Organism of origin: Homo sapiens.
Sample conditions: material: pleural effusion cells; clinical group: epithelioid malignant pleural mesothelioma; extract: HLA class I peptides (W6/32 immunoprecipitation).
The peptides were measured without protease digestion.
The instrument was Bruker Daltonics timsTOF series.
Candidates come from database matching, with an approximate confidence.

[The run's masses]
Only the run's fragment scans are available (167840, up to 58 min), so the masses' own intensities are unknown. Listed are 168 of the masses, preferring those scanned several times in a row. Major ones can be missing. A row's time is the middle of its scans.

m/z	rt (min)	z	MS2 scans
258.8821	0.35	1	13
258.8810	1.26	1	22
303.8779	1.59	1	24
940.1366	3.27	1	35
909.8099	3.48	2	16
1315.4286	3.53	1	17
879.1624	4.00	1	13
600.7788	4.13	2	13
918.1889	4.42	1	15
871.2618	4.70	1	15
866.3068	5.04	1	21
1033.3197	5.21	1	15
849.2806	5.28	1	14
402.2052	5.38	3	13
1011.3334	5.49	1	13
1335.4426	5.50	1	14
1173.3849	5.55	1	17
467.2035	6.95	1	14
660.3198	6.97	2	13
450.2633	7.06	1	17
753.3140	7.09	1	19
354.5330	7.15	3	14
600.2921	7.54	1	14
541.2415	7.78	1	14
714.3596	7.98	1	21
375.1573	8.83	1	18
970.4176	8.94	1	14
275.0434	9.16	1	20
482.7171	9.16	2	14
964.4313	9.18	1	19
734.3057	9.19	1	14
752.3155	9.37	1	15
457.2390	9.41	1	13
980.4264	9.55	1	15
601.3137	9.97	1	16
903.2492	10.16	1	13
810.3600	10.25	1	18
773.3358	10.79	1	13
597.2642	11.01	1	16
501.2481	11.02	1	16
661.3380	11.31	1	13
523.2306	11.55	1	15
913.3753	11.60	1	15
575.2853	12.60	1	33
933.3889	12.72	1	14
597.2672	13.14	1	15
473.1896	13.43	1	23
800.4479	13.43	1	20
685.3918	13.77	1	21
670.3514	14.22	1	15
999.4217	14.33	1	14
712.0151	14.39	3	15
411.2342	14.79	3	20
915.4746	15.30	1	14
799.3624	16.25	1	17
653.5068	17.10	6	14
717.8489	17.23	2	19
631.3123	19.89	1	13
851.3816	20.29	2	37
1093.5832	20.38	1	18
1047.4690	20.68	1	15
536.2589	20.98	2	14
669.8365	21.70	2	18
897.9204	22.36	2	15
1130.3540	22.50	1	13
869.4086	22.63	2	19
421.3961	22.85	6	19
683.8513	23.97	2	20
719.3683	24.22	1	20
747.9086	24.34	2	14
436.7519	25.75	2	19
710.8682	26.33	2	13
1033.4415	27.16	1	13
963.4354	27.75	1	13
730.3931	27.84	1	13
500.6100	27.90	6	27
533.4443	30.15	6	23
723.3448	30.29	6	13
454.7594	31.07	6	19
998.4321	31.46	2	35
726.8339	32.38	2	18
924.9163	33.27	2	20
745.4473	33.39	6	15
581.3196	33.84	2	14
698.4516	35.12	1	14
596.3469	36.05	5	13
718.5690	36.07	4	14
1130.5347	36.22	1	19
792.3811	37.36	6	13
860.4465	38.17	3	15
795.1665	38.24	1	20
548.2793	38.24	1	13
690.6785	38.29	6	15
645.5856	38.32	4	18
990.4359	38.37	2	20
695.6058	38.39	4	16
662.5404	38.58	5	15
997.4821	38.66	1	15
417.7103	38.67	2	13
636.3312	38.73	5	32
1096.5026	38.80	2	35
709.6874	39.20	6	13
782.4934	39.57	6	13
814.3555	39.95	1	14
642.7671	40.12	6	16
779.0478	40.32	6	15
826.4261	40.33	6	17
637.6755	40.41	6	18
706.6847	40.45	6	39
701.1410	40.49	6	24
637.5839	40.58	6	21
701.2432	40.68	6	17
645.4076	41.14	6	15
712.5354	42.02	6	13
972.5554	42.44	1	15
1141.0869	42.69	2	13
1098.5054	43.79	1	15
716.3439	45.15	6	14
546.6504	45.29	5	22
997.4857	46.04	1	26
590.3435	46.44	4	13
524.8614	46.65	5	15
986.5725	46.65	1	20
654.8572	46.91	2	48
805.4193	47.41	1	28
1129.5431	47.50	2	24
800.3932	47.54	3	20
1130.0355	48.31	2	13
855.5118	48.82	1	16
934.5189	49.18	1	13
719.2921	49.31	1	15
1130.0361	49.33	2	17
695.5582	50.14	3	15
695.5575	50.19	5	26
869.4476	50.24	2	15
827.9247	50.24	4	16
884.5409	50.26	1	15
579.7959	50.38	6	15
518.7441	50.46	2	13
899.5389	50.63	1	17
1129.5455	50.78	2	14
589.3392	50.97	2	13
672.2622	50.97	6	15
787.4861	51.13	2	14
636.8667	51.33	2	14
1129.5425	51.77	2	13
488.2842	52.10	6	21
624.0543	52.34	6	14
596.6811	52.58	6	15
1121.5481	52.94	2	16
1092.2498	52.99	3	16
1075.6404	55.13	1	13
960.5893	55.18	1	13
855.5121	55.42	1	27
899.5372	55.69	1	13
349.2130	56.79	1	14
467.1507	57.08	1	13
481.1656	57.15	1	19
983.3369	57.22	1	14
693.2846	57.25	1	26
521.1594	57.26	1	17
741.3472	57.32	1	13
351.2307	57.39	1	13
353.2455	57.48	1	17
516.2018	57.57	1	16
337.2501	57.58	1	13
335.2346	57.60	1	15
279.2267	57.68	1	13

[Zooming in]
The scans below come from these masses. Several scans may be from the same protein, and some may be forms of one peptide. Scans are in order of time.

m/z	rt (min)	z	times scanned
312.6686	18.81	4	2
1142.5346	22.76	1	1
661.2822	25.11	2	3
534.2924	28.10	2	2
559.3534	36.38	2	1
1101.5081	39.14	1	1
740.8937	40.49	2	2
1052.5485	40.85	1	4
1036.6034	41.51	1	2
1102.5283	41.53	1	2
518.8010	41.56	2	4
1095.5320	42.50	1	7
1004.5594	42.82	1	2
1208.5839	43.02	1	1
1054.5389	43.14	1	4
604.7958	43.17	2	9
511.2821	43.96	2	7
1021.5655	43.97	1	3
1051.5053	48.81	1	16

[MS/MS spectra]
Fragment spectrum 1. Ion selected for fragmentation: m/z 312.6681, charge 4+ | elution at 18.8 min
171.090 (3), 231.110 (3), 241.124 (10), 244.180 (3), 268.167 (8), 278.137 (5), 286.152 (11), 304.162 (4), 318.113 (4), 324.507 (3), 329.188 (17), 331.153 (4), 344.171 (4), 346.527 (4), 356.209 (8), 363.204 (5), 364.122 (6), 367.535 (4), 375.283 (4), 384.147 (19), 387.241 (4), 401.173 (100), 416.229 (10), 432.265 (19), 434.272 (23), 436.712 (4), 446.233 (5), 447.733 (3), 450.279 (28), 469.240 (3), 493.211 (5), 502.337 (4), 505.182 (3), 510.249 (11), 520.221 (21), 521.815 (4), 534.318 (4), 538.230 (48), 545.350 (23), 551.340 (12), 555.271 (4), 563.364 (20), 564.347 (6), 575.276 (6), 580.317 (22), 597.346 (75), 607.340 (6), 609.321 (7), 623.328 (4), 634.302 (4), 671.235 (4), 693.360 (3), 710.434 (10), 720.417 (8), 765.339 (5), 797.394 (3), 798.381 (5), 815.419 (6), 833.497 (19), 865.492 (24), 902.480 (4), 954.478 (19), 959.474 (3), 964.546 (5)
Explained peaks:
y3 450.279
y4 597.346
y5 710.434
b2 286.152
b3 401.173
b4 538.230
b6 798.381
b7 954.478
y3-H2O 432.265
y4-NH3 580.317
b3-NH3 384.147
b4-H2O 520.221
b5-NH3 634.302
b7-NH3^2+ 469.240
internal LFRK 545.350
Proposed peptides:
  REDHLFRKF [very strong]
From: HLA class II histocompatibility antigen, DR alpha chain (HLA-DRA, P01903)

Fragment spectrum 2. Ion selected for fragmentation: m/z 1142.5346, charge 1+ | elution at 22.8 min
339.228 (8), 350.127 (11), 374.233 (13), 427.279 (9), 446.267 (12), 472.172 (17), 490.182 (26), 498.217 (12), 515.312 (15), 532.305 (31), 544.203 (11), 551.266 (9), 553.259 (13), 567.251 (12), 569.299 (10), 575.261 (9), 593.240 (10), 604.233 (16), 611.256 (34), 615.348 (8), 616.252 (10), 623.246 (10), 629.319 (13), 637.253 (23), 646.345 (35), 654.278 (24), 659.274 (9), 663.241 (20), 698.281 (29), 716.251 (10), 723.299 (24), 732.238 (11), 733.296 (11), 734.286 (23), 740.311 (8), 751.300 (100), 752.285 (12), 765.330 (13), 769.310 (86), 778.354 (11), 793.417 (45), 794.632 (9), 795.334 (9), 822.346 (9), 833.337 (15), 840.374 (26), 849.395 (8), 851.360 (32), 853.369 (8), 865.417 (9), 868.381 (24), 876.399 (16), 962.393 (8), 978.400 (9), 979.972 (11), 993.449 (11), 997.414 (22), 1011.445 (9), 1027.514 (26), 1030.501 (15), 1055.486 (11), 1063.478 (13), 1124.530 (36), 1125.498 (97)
Explained peaks:
y3 374.233
y5 532.305
y6 646.345
y7 793.417
y9 1027.514
b3 350.127
b5 611.256
b6 698.281
b7 769.310
b8 868.381
y6-NH3 629.319
b5-H2O 593.240
b7-H2O 751.300
b7-NH3 752.285
b8-NH3 851.360
a8 840.374
parent-H2O 1124.530
parent-NH3 1125.498
Proposed peptides:
  DSFFNSAVQK [very strong]
From: Dolichyl-diphosphooligosaccharide--protein glycosyltransferase 48 kDa subunit (DDOST, P39656)

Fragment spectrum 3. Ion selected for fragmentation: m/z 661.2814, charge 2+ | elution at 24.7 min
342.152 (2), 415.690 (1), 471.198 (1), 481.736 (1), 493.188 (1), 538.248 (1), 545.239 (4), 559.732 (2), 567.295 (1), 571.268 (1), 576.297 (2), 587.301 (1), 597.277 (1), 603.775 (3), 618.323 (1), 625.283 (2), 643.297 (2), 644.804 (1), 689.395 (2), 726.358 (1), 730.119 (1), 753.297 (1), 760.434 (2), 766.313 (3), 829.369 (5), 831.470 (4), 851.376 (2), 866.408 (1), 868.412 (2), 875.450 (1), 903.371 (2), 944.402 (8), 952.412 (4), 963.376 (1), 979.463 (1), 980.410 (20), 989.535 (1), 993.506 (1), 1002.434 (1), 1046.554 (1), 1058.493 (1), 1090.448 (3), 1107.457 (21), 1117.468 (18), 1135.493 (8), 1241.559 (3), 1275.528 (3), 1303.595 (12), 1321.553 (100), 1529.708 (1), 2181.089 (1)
Explained peaks:
y2 342.152
y3 471.198
y5 726.358
y6 829.369
y7 944.402
y8 1107.457
y9^2+ 603.775
b4 493.188
b7 851.376
b8 980.410
b9 1117.468
y8-NH3 1090.448
y8-H2O^2+ 545.239
b8-NH3 963.376
a8 952.412
parent 1321.553
Proposed peptides:
  DVYDCRVEHW [very strong]
From: HLA class II histocompatibility antigen, DR alpha chain (HLA-DRA, P01903)

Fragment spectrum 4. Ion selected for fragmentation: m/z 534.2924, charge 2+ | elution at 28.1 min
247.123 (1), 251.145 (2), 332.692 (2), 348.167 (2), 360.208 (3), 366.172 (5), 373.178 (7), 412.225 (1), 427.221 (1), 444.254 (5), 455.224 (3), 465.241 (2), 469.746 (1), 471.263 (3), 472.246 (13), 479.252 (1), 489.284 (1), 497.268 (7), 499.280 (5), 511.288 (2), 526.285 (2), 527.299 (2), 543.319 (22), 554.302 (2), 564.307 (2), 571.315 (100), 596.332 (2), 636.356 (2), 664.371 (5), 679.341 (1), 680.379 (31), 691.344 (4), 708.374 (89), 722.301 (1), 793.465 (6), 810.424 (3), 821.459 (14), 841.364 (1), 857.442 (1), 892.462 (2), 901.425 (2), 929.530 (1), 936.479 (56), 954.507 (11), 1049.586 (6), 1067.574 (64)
Explained peaks:
y2 247.123
y3 360.208
y4 497.268
y5 596.332
y7 810.424
b3 373.178
b4 472.246
b5 571.315
b6 708.374
b7 821.459
b8 936.479
y4-H2O 479.252
b4-NH3 455.224
b6-NH3 691.344
a4 444.254
a5 543.319
a6 680.379
a7 793.465
parent 1067.574
internal HL 251.145
internal HLD 366.172
internal VHLD 465.241
Proposed peptides:
  TRDVVHLDL [very strong]
From: Serine/threonine-protein kinase 17A (STK17A, Q9UEE5)

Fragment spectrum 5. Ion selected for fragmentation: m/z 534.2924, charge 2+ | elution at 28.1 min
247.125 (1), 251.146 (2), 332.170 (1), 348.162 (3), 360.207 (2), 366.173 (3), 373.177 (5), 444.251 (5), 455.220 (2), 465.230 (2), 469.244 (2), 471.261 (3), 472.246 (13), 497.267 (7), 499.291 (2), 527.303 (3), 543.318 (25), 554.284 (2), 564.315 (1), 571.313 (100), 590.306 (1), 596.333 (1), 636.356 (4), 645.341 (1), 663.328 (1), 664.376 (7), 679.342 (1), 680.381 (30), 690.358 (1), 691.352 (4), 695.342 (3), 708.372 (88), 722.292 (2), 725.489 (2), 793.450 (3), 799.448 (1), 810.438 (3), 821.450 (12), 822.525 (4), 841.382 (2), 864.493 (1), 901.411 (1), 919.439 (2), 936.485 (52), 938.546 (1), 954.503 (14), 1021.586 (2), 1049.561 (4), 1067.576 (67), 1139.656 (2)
The same precursor as scan 4 and at about the same time. Recurring here: that scan's b6, b7, b8, y2, y3, y4, y5 and y7.
Explained peaks:
y2 247.125
y3 360.207
y4 497.267
y5 596.333
y7 810.438
b3 373.177
b4 472.246
b5 571.313
b6 708.372
b7 821.450
b8 936.485
b4-NH3 455.220
b5-NH3 554.284
b6-H2O 690.358
b6-NH3 691.352
b8-NH3 919.439
a4 444.251
a5 543.318
a6 680.381
a7 793.450
parent 1067.576
internal HL 251.146
internal HLD 366.173
Proposed peptides:
  TRDVVHLDL [very strong]
From: Serine/threonine-protein kinase 17A (STK17A, Q9UEE5)

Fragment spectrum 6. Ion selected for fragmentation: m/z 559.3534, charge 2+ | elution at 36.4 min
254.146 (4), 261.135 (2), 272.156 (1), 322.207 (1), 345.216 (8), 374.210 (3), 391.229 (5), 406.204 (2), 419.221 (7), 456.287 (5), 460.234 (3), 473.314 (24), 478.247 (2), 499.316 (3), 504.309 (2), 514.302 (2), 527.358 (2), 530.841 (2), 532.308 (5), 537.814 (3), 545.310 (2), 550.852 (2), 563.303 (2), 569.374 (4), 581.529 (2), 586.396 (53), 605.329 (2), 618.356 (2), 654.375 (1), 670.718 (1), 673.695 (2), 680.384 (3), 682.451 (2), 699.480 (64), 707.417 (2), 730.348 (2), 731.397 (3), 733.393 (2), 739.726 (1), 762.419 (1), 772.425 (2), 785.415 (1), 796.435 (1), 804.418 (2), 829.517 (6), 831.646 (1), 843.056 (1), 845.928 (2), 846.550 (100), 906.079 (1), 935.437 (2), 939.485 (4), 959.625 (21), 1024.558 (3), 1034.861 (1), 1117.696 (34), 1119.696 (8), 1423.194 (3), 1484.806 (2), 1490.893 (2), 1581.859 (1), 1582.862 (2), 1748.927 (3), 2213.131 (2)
Explained peaks:
y3 345.216
y4 473.314
y5 586.396
y6 699.480
y7 846.550
y8 959.625
y9^2+ 530.841
b3 272.156
b4 419.221
b5 532.308
y4-NH3 456.287
y5-NH3 569.374
y6-NH3 682.451
y7-NH3 829.517
b3-H2O 254.146
b5-H2O 514.302
a4 391.229
a5 504.309
parent 1117.696
Proposed peptides:
  GTIFIIKGLR [very strong]
From: HLA class II histocompatibility antigen, DR alpha chain (HLA-DRA, P01903)

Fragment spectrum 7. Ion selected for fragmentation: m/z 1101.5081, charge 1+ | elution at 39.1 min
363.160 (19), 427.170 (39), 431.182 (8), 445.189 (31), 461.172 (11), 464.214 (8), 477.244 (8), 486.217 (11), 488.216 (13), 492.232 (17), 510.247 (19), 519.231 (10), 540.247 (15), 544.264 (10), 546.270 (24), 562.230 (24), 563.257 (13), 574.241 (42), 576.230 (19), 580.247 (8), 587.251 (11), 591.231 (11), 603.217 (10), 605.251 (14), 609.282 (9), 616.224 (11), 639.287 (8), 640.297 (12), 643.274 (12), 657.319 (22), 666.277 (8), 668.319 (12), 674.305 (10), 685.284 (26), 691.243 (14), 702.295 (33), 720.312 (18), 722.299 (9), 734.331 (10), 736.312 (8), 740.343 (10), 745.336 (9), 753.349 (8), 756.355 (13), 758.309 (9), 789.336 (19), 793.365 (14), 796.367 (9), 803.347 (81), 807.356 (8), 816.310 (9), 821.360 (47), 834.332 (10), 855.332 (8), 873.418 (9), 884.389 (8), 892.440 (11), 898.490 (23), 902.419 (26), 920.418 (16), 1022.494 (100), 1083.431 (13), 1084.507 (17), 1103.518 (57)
Explained peaks:
y4 510.247
y5 657.319
b4 445.189
b6 720.312
b7 821.360
b8 920.418
y5-NH3 640.297
b5-H2O 574.241
b6-H2O 702.295
b7-H2O 803.347
b8-H2O 902.419
a7 793.365
a8 892.440
internal SFQ 363.160
internal SFQT 464.214
Proposed peptides:
  DEISFQTVY [very strong]
From: Arf-GAP with GTPase, ANK repeat and PH domain-containing protein 1 (AGAP1, Q9UPQ3) (or a close relative)

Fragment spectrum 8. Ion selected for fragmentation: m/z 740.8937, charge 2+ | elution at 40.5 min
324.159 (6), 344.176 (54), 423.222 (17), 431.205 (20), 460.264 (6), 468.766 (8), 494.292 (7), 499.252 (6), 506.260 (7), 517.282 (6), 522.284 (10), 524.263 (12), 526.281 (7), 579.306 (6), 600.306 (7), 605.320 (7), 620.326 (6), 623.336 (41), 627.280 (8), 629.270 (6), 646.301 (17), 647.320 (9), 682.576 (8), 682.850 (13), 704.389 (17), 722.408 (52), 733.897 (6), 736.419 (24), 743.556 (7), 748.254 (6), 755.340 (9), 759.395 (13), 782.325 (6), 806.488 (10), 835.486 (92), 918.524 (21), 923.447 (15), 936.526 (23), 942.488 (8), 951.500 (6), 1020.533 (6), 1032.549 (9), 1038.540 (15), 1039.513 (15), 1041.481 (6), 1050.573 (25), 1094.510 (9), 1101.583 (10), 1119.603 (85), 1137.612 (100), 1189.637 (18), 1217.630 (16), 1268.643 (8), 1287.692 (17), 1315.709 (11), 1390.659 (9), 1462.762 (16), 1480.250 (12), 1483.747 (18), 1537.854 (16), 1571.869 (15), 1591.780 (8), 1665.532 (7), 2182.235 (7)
Explained peaks:
y3 344.176
y4 431.205
y6 646.301
y7 759.395
b4 423.222
b5 522.284
b6 623.336
b7 722.408
b8 835.486
b9 936.526
b10 1050.573
b11 1137.612
y6-NH3 629.270
y9-NH3 942.488
b6-H2O 605.320
b7-H2O 704.389
b9-H2O 918.524
b10-H2O 1032.549
b11-H2O 1119.603
b12-NH3 1217.630
b13-H2O 1315.709
a5 494.292
internal PPE 324.159
internal PPEVT 524.263
internal PEVTV 526.281
Proposed peptides:
  VPPEVTVLTNSPVE [very strong]
From: HLA class II histocompatibility antigen, DR alpha chain (HLA-DRA, P01903)

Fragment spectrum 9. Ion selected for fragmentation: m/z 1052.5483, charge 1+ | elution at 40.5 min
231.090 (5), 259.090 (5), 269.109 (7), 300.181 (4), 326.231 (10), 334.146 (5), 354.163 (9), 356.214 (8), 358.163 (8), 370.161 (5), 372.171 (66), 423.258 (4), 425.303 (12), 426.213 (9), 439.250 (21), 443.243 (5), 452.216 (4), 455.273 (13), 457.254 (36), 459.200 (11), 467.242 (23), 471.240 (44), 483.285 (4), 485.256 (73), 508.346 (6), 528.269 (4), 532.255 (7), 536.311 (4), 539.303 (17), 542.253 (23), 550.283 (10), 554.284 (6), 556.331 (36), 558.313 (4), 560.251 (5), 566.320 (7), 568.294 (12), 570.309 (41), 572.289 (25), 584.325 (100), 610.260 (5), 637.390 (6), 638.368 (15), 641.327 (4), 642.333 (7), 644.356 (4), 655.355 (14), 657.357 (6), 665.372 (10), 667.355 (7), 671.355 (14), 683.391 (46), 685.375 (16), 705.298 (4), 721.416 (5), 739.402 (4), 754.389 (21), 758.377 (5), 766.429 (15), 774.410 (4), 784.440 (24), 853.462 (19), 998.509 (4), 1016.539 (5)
Explained peaks:
y2 269.109
y3 370.161
y5 568.294
b2 259.090
b3 372.171
b4 485.256
b5 584.325
b6 683.391
b7 784.440
y5-H2O 550.283
b4-H2O 467.242
b5-H2O 566.320
b6-H2O 665.372
b7-H2O 766.429
b8-H2O 853.462
a2 231.090
a4 457.254
a5 556.331
internal ELI 356.214
internal LIVV 425.303
Proposed peptides:
  EELIVVTSY [very strong]
From: Serine/threonine-protein kinase 17A (STK17A, Q9UEE5)

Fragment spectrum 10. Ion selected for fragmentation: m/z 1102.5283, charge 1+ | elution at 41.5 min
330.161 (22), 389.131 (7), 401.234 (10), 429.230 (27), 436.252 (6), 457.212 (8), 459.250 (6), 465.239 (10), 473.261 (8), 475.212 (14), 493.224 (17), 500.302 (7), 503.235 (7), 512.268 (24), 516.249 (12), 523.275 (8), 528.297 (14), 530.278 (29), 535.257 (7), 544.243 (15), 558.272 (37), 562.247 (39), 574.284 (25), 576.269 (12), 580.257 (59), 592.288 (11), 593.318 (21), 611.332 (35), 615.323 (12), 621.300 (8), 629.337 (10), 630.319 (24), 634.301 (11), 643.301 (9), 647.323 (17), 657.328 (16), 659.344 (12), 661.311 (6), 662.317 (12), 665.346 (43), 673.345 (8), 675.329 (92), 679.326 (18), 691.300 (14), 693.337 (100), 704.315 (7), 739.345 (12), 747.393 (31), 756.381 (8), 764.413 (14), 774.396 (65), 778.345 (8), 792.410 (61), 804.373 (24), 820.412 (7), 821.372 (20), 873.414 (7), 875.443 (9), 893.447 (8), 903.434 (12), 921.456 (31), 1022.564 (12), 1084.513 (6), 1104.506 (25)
Explained peaks:
y4 523.275
y6 739.345
b4 465.239
b5 580.257
b6 693.337
b7 792.410
b8 921.456
y7-H2O 820.412
b5-H2O 562.247
b6-H2O 675.329
b7-H2O 774.396
b8-H2O 903.434
a6 665.346
a7 764.413
a8 893.447
parent-H2O 1084.513
internal TDL 330.161
internal VTDL 429.230
Proposed peptides:
  YTVTDLVEY [very strong]
From: Dolichyl-diphosphooligosaccharide--protein glycosyltransferase 48 kDa subunit (DDOST, P39656)

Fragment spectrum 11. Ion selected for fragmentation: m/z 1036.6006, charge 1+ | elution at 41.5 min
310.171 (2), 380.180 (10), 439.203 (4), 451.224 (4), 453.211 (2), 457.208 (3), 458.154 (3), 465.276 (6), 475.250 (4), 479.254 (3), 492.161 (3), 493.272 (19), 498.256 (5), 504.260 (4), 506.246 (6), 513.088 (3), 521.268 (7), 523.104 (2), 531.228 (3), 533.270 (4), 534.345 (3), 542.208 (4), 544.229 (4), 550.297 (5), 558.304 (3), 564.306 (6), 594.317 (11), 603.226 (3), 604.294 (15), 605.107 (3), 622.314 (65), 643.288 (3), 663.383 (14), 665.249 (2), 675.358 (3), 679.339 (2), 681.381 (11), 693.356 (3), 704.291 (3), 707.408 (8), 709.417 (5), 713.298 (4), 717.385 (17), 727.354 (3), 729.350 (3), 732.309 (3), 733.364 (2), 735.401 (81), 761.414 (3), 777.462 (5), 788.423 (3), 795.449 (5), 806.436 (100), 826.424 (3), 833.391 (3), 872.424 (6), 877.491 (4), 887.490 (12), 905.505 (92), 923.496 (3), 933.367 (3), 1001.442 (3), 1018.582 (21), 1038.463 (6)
Explained peaks:
y6 681.381
b4 493.272
b5 622.314
b6 735.401
b7 806.436
b8 905.505
y6-H2O 663.383
b5-H2O 604.294
b6-H2O 717.385
b7-H2O 788.423
b8-H2O 887.490
a4 465.276
a5 594.317
a6 707.408
parent-H2O 1018.582
internal HEIA 451.224
Proposed peptides:
  EIIHEIAVL [weak]
  EILHEIAVL [very weak]
Mass alone cannot separate the I and L versions.
From: Serine/threonine-protein kinase 17A (STK17A, Q9UEE5) (or a close relative)

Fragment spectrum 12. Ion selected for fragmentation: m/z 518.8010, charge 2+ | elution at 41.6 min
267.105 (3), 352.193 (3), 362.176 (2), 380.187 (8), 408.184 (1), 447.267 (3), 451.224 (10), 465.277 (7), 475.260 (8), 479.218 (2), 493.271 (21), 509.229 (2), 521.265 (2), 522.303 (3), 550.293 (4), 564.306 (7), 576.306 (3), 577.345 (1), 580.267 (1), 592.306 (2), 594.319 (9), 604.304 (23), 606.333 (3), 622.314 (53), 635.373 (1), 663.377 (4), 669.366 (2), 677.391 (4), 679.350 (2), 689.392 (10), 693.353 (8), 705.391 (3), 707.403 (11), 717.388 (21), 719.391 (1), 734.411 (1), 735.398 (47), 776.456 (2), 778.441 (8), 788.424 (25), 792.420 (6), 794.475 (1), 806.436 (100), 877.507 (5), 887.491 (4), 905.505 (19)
Explained peaks:
y7 794.475
b4 493.271
b5 622.314
b6 735.398
b7 806.436
b8 905.505
y6-H2O 663.377
y7-H2O 776.456
b4-H2O 475.260
b5-H2O 604.304
b6-H2O 717.388
b7-H2O 788.424
b8-H2O 887.491
a4 465.277
a5 594.319
a6 707.403
a7 778.441
a8 877.507
internal HE 267.105
internal IHE-H2O 362.176
internal IHE 380.187
internal HEIA 451.224
Proposed peptides:
  EIIHEIAVL [weak]
  EILHEIAVL [very weak]
Mass alone cannot separate the I and L versions.
From: Serine/threonine-protein kinase 17A (STK17A, Q9UEE5) (or a close relative)

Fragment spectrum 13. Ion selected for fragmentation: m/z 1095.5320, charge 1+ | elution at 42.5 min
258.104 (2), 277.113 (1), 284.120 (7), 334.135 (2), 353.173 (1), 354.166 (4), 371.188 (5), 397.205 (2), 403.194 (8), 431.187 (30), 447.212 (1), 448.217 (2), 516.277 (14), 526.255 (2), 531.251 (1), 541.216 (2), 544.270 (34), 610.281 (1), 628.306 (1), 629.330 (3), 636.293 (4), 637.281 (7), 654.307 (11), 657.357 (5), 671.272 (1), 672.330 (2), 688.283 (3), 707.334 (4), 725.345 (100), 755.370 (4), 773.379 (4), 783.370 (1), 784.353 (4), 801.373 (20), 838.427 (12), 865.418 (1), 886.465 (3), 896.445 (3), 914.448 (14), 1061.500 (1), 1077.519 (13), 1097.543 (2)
Explained peaks:
y5 628.306
y6 725.345
y7 838.427
b2 258.104
b3 371.188
b6 654.307
b7 801.373
b8 914.448
y5-H2O 610.281
y6-H2O 707.334
b6-H2O 636.293
b6-NH3 637.281
b7-H2O 783.370
b7-NH3 784.353
b8-H2O 896.445
a7 773.379
a8 886.465
parent-H2O 1077.519
internal EF 277.113
internal PGE 284.120
internal GEF 334.135
internal EIPG 397.205
internal PGEF 431.187
internal PGEFI 544.270
Proposed peptides:
  QEIPGEFIY [very strong]
From: Serine/threonine-protein kinase 17A (STK17A, Q9UEE5)

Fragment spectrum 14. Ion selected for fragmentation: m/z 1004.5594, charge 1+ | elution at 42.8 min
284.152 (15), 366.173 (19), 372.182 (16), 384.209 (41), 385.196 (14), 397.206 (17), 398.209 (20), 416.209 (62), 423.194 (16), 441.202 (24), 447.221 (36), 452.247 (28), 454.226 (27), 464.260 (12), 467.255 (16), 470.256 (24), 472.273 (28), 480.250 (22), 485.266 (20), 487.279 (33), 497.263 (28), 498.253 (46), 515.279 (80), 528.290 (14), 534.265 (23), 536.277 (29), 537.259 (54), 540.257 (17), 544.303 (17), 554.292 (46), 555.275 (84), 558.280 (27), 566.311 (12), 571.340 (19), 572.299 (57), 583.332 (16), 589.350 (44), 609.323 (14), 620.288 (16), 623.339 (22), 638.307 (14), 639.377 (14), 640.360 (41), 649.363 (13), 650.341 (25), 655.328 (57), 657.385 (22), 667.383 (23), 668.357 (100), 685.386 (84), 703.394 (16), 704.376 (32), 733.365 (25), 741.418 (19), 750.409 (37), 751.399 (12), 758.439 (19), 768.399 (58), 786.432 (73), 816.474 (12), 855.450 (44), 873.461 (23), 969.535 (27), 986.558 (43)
Explained peaks:
y6 589.350
y7 703.394
y8 816.474
b4 416.209
b5 515.279
b6 572.299
b7 685.386
b8 786.432
b9 873.461
y5-H2O 472.273
y6-H2O 571.340
b5-H2O 497.263
b5-NH3 498.253
b6-H2O 554.292
b6-NH3 555.275
b7-NH3 668.357
b9-H2O 855.450
a5 487.279
a6 544.303
a7 657.385
a8 758.439
Proposed peptides:
  STINVGLTSI [very strong]
From: Acidic leucine-rich nuclear phosphoprotein 32 family member A (ANP32A, P39687)

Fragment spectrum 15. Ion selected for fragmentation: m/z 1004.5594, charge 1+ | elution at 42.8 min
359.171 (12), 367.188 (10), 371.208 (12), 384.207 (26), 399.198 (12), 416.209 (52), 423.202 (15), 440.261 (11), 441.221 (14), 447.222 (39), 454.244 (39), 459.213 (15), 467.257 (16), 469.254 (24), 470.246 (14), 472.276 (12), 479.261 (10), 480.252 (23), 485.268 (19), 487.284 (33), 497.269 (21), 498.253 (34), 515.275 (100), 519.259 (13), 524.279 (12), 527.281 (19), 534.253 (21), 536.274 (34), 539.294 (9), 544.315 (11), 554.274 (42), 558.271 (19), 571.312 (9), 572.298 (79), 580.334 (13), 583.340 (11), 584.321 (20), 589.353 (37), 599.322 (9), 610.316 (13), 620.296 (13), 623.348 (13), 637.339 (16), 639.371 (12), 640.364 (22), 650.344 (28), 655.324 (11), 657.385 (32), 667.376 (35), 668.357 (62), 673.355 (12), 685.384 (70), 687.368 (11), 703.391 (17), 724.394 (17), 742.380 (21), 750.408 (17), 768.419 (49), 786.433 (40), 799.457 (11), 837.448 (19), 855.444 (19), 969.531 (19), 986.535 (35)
Same precursor as scan 14 and at about the same time. Recurring here: that scan's b4, b5, b6, b7, b8, y6 and y7.
Explained peaks:
y6 589.353
y7 703.391
b4 416.209
b5 515.275
b6 572.298
b7 685.384
b8 786.433
y5-H2O 472.276
y8-NH3 799.457
b5-H2O 497.269
b5-NH3 498.253
b6-H2O 554.274
b7-H2O 667.376
b7-NH3 668.357
b8-H2O 768.419
b9-H2O 855.444
a5 487.284
a7 657.385
parent-H2O 986.535
Proposed peptides:
  STINVGLTSI [very strong]
From: Acidic leucine-rich nuclear phosphoprotein 32 family member A (ANP32A, P39687)

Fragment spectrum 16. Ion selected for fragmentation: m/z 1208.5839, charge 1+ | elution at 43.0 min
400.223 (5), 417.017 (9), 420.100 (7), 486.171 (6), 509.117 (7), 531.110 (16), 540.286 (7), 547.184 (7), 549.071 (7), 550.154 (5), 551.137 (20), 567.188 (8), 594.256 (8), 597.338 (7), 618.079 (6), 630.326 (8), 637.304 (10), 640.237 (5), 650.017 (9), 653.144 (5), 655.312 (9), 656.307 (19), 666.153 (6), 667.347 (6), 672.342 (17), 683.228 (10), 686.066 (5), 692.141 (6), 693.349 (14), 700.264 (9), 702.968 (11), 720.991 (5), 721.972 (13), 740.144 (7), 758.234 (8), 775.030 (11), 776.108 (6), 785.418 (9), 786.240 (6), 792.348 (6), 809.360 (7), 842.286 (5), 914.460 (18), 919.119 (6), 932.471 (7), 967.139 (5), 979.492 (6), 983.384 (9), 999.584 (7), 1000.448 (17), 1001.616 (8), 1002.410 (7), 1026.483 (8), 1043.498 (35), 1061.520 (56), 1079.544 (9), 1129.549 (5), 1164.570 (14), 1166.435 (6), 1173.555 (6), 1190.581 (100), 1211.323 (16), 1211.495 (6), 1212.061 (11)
Explained peaks:
y5 693.349
y8 1079.544
b5 672.342
b6 785.418
b7 914.460
b8 1043.498
y8-H2O 1061.520
b5-NH3 655.312
b8-NH3 1026.483
parent-H2O 1190.581
Proposed peptides:
  ETVWRLEEF [very strong]
From: HLA class II histocompatibility antigen, DR alpha chain (HLA-DRA, P01903)

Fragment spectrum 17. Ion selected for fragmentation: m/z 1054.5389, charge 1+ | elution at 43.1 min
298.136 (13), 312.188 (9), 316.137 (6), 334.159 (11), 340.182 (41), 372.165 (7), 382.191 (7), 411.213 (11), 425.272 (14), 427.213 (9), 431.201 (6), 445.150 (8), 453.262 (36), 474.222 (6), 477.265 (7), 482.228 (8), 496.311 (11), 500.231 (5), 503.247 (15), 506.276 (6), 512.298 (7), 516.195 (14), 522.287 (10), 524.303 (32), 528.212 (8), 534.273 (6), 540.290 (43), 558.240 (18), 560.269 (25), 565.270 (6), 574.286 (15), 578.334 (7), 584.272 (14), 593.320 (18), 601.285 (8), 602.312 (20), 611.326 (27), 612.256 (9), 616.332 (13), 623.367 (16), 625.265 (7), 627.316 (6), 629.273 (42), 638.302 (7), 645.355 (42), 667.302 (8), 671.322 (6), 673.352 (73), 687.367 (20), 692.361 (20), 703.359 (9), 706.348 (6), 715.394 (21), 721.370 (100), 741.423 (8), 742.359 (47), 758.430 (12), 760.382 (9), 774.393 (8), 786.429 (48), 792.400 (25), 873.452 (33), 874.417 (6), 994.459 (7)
Explained peaks:
y3 382.191
y6 721.370
y7 792.400
b5 560.269
b6 673.352
b7 786.429
b8 873.452
y4-H2O 477.265
y6-H2O 703.359
y7-H2O 774.393
a6 645.355
a7 758.430
internal APE 298.136
internal PEI 340.182
internal APEI 411.213
internal PEIL 453.262
internal PEILS 540.290
Proposed peptides:
  YVAPEILSY [very strong]
From: Serine/threonine-protein kinase 17A (STK17A, Q9UEE5)

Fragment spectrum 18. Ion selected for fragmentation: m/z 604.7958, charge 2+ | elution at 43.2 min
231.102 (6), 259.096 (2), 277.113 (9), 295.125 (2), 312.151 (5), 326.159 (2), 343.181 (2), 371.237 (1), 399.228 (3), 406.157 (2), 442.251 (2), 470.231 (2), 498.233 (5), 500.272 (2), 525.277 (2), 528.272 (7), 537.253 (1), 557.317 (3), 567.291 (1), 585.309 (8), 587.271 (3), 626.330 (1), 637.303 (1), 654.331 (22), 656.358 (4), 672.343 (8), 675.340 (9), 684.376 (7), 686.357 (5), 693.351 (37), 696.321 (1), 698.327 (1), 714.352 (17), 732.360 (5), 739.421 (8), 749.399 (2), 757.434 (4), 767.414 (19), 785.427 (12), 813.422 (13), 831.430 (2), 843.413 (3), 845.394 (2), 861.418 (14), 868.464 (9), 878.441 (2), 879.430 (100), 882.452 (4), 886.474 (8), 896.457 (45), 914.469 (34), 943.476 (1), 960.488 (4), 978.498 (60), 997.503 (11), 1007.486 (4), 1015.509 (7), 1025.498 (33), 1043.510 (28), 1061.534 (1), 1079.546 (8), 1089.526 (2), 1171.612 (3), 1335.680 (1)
The same neutral mass as scan 16, at another charge and at about the same time. The peaks in common include scan 16's b5, b6, b7, b8, y5 and y8.
Explained peaks:
y2 295.125
y4 537.253
y5 693.351
y6 879.430
y7 978.498
y8 1079.546
b5 672.343
b6 785.427
b7 914.469
b8 1043.510
y2-H2O 277.113
y3-H2O 406.157
y5-H2O 675.340
y6-H2O 861.418
y7-H2O 960.488
y8-H2O 1061.534
b3-H2O 312.151
b4-H2O 498.233
b5-H2O 654.331
b6-H2O 767.414
b7-H2O 896.457
b8-H2O 1025.498
a6 757.434
a7 886.474
a8 1015.509
internal EE 259.096
internal WR 343.181
internal RLE 399.228
internal VWR 442.251
internal RLEE 528.272
internal WRLE 585.309
Proposed peptides:
  ETVWRLEEF [very strong]
From: HLA class II histocompatibility antigen, DR alpha chain (HLA-DRA, P01903)

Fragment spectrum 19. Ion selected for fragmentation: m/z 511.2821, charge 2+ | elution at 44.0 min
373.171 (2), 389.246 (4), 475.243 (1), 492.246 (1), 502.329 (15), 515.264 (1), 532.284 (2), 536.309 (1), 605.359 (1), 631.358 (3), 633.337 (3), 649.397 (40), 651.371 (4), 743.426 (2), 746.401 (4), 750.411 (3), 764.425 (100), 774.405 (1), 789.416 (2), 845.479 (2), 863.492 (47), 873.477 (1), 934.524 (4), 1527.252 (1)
Explained peaks:
y3 389.246
y4 502.329
y5 649.397
y6 764.425
y7 863.492
y8 934.524
b4 373.171
b7 789.416
y6-H2O 746.401
y7-H2O 845.479
internal VDFI 475.243
internal DFIR 532.284
Proposed peptides:
  SAVDFIRTL [very strong]
From: Serine/threonine-protein kinase 17A (STK17A, Q9UEE5)

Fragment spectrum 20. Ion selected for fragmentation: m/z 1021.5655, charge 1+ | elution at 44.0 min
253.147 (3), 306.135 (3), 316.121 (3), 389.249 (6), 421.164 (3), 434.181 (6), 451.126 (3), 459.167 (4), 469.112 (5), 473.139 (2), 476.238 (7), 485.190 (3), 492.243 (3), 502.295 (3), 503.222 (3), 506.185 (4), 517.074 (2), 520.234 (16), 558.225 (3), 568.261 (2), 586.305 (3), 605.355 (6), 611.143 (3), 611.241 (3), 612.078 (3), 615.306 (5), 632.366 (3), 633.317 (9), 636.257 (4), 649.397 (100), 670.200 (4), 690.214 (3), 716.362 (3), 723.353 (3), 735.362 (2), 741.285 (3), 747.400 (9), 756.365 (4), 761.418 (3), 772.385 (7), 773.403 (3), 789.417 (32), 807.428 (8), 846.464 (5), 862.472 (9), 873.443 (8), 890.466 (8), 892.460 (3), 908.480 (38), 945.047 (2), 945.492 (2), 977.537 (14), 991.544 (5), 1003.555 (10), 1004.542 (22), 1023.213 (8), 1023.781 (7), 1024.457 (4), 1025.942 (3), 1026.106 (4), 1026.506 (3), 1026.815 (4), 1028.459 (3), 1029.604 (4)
The same neutral mass as scan 19, at another charge and at about the same time. Recurring here: scan 19's b7, y3 and y5.
Explained peaks:
y3 389.249
y5 649.397
b5 520.234
b6 633.317
b7 789.417
b8 890.466
y5-NH3 632.366
y6-NH3 747.400
y7-NH3 846.464
b6-H2O 615.306
b7-NH3 772.385
b8-NH3 873.443
a5 492.243
a7 761.418
a8 862.472
parent-H2O 1003.555
parent-NH3 1004.542
Proposed peptides:
  SAVDFIRTL [very strong]
From: Serine/threonine-protein kinase 17A (STK17A, Q9UEE5)

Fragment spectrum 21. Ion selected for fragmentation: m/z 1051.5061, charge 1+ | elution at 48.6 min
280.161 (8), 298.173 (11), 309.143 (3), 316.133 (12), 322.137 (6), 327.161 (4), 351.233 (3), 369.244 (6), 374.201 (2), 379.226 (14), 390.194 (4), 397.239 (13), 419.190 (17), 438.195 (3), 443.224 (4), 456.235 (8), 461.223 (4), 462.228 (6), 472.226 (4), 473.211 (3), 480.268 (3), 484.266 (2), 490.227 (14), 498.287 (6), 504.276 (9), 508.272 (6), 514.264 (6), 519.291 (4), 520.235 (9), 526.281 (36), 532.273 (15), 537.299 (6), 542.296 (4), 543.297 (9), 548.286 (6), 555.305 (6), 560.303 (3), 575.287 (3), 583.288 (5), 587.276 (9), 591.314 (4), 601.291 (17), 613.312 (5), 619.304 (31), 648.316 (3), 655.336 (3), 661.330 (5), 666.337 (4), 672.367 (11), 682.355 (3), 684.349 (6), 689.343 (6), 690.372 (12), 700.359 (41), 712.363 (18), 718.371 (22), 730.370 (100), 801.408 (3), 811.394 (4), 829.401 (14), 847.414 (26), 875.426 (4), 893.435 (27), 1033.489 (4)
Explained peaks:
y4 520.235
y6 730.370
y7 893.435
b3 322.137
b4 419.190
b5 532.273
b6 619.304
b7 718.371
b8 847.414
y6-H2O 712.363
y7-H2O 875.426
b5-H2O 514.264
b6-H2O 601.291
b7-H2O 700.359
b8-H2O 829.401
a5 504.276
a6 591.314
a7 690.372
parent-H2O 1033.489
internal PLS-H2O 280.161
internal PLS 298.173
internal YPL 374.201
internal PLSV 397.239
internal PLSVE 526.281
Proposed peptides:
  SAYPLSVEW [very strong]
From: Periodic tryptophan protein 1 homolog (PWP1, Q13610)

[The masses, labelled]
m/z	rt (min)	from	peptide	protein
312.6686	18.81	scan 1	REDHLFRKF	HLA-DRA
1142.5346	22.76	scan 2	DSFFNSAVQK	DDOST
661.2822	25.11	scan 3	DVYDCRVEHW	HLA-DRA
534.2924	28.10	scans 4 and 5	TRDVVHLDL	STK17A
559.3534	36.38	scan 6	GTIFIIKGLR	HLA-DRA
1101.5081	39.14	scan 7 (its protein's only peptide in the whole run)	DEISFQTVY	AGAP1 (or a close relative) (rests on one peptide)
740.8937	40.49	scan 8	VPPEVTVLTNSPVE	HLA-DRA
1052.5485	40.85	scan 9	EELIVVTSY	STK17A
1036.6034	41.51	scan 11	EIIHEIAVL (I or L uncertain)	STK17A (or a close relative)
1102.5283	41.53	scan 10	YTVTDLVEY	DDOST
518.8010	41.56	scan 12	EIIHEIAVL (I or L uncertain)	STK17A (or a close relative)
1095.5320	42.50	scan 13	QEIPGEFIY	STK17A
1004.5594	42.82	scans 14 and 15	STINVGLTSI	ANP32A
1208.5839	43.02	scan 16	ETVWRLEEF	HLA-DRA
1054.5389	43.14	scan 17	YVAPEILSY	STK17A
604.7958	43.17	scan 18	ETVWRLEEF	HLA-DRA
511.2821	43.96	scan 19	SAVDFIRTL	STK17A
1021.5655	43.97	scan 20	SAVDFIRTL	STK17A
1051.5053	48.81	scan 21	SAYPLSVEW	PWP1

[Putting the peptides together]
- Scans 1, 3, 6, 8, 16 and 18: 5 peptides of HLA class II histocompatibility antigen, DR alpha chain (HLA-DRA, P01903). These scans cover residues 65-73, 110-123, 165-173, 184-193 and 234-243 of its 254 residues.
- Scans 2 and 10: 2 peptides of Dolichyl-diphosphooligosaccharide--protein glycosyltransferase 48 kDa subunit (DDOST, P39656). These scans cover residues 266-275 and 325-333 of its 456 residues.
- Scans 4, 5, 9, 11, 12, 13, 17, 19 and 20: 6 peptides of Serine/threonine-protein kinase 17A (STK17A, Q9UEE5). These scans cover residues 104-112, 179-187, 229-237, 293-301, 368-376 and 406-414 of its 414 residues. 1 of the peptides could also come from a close relative.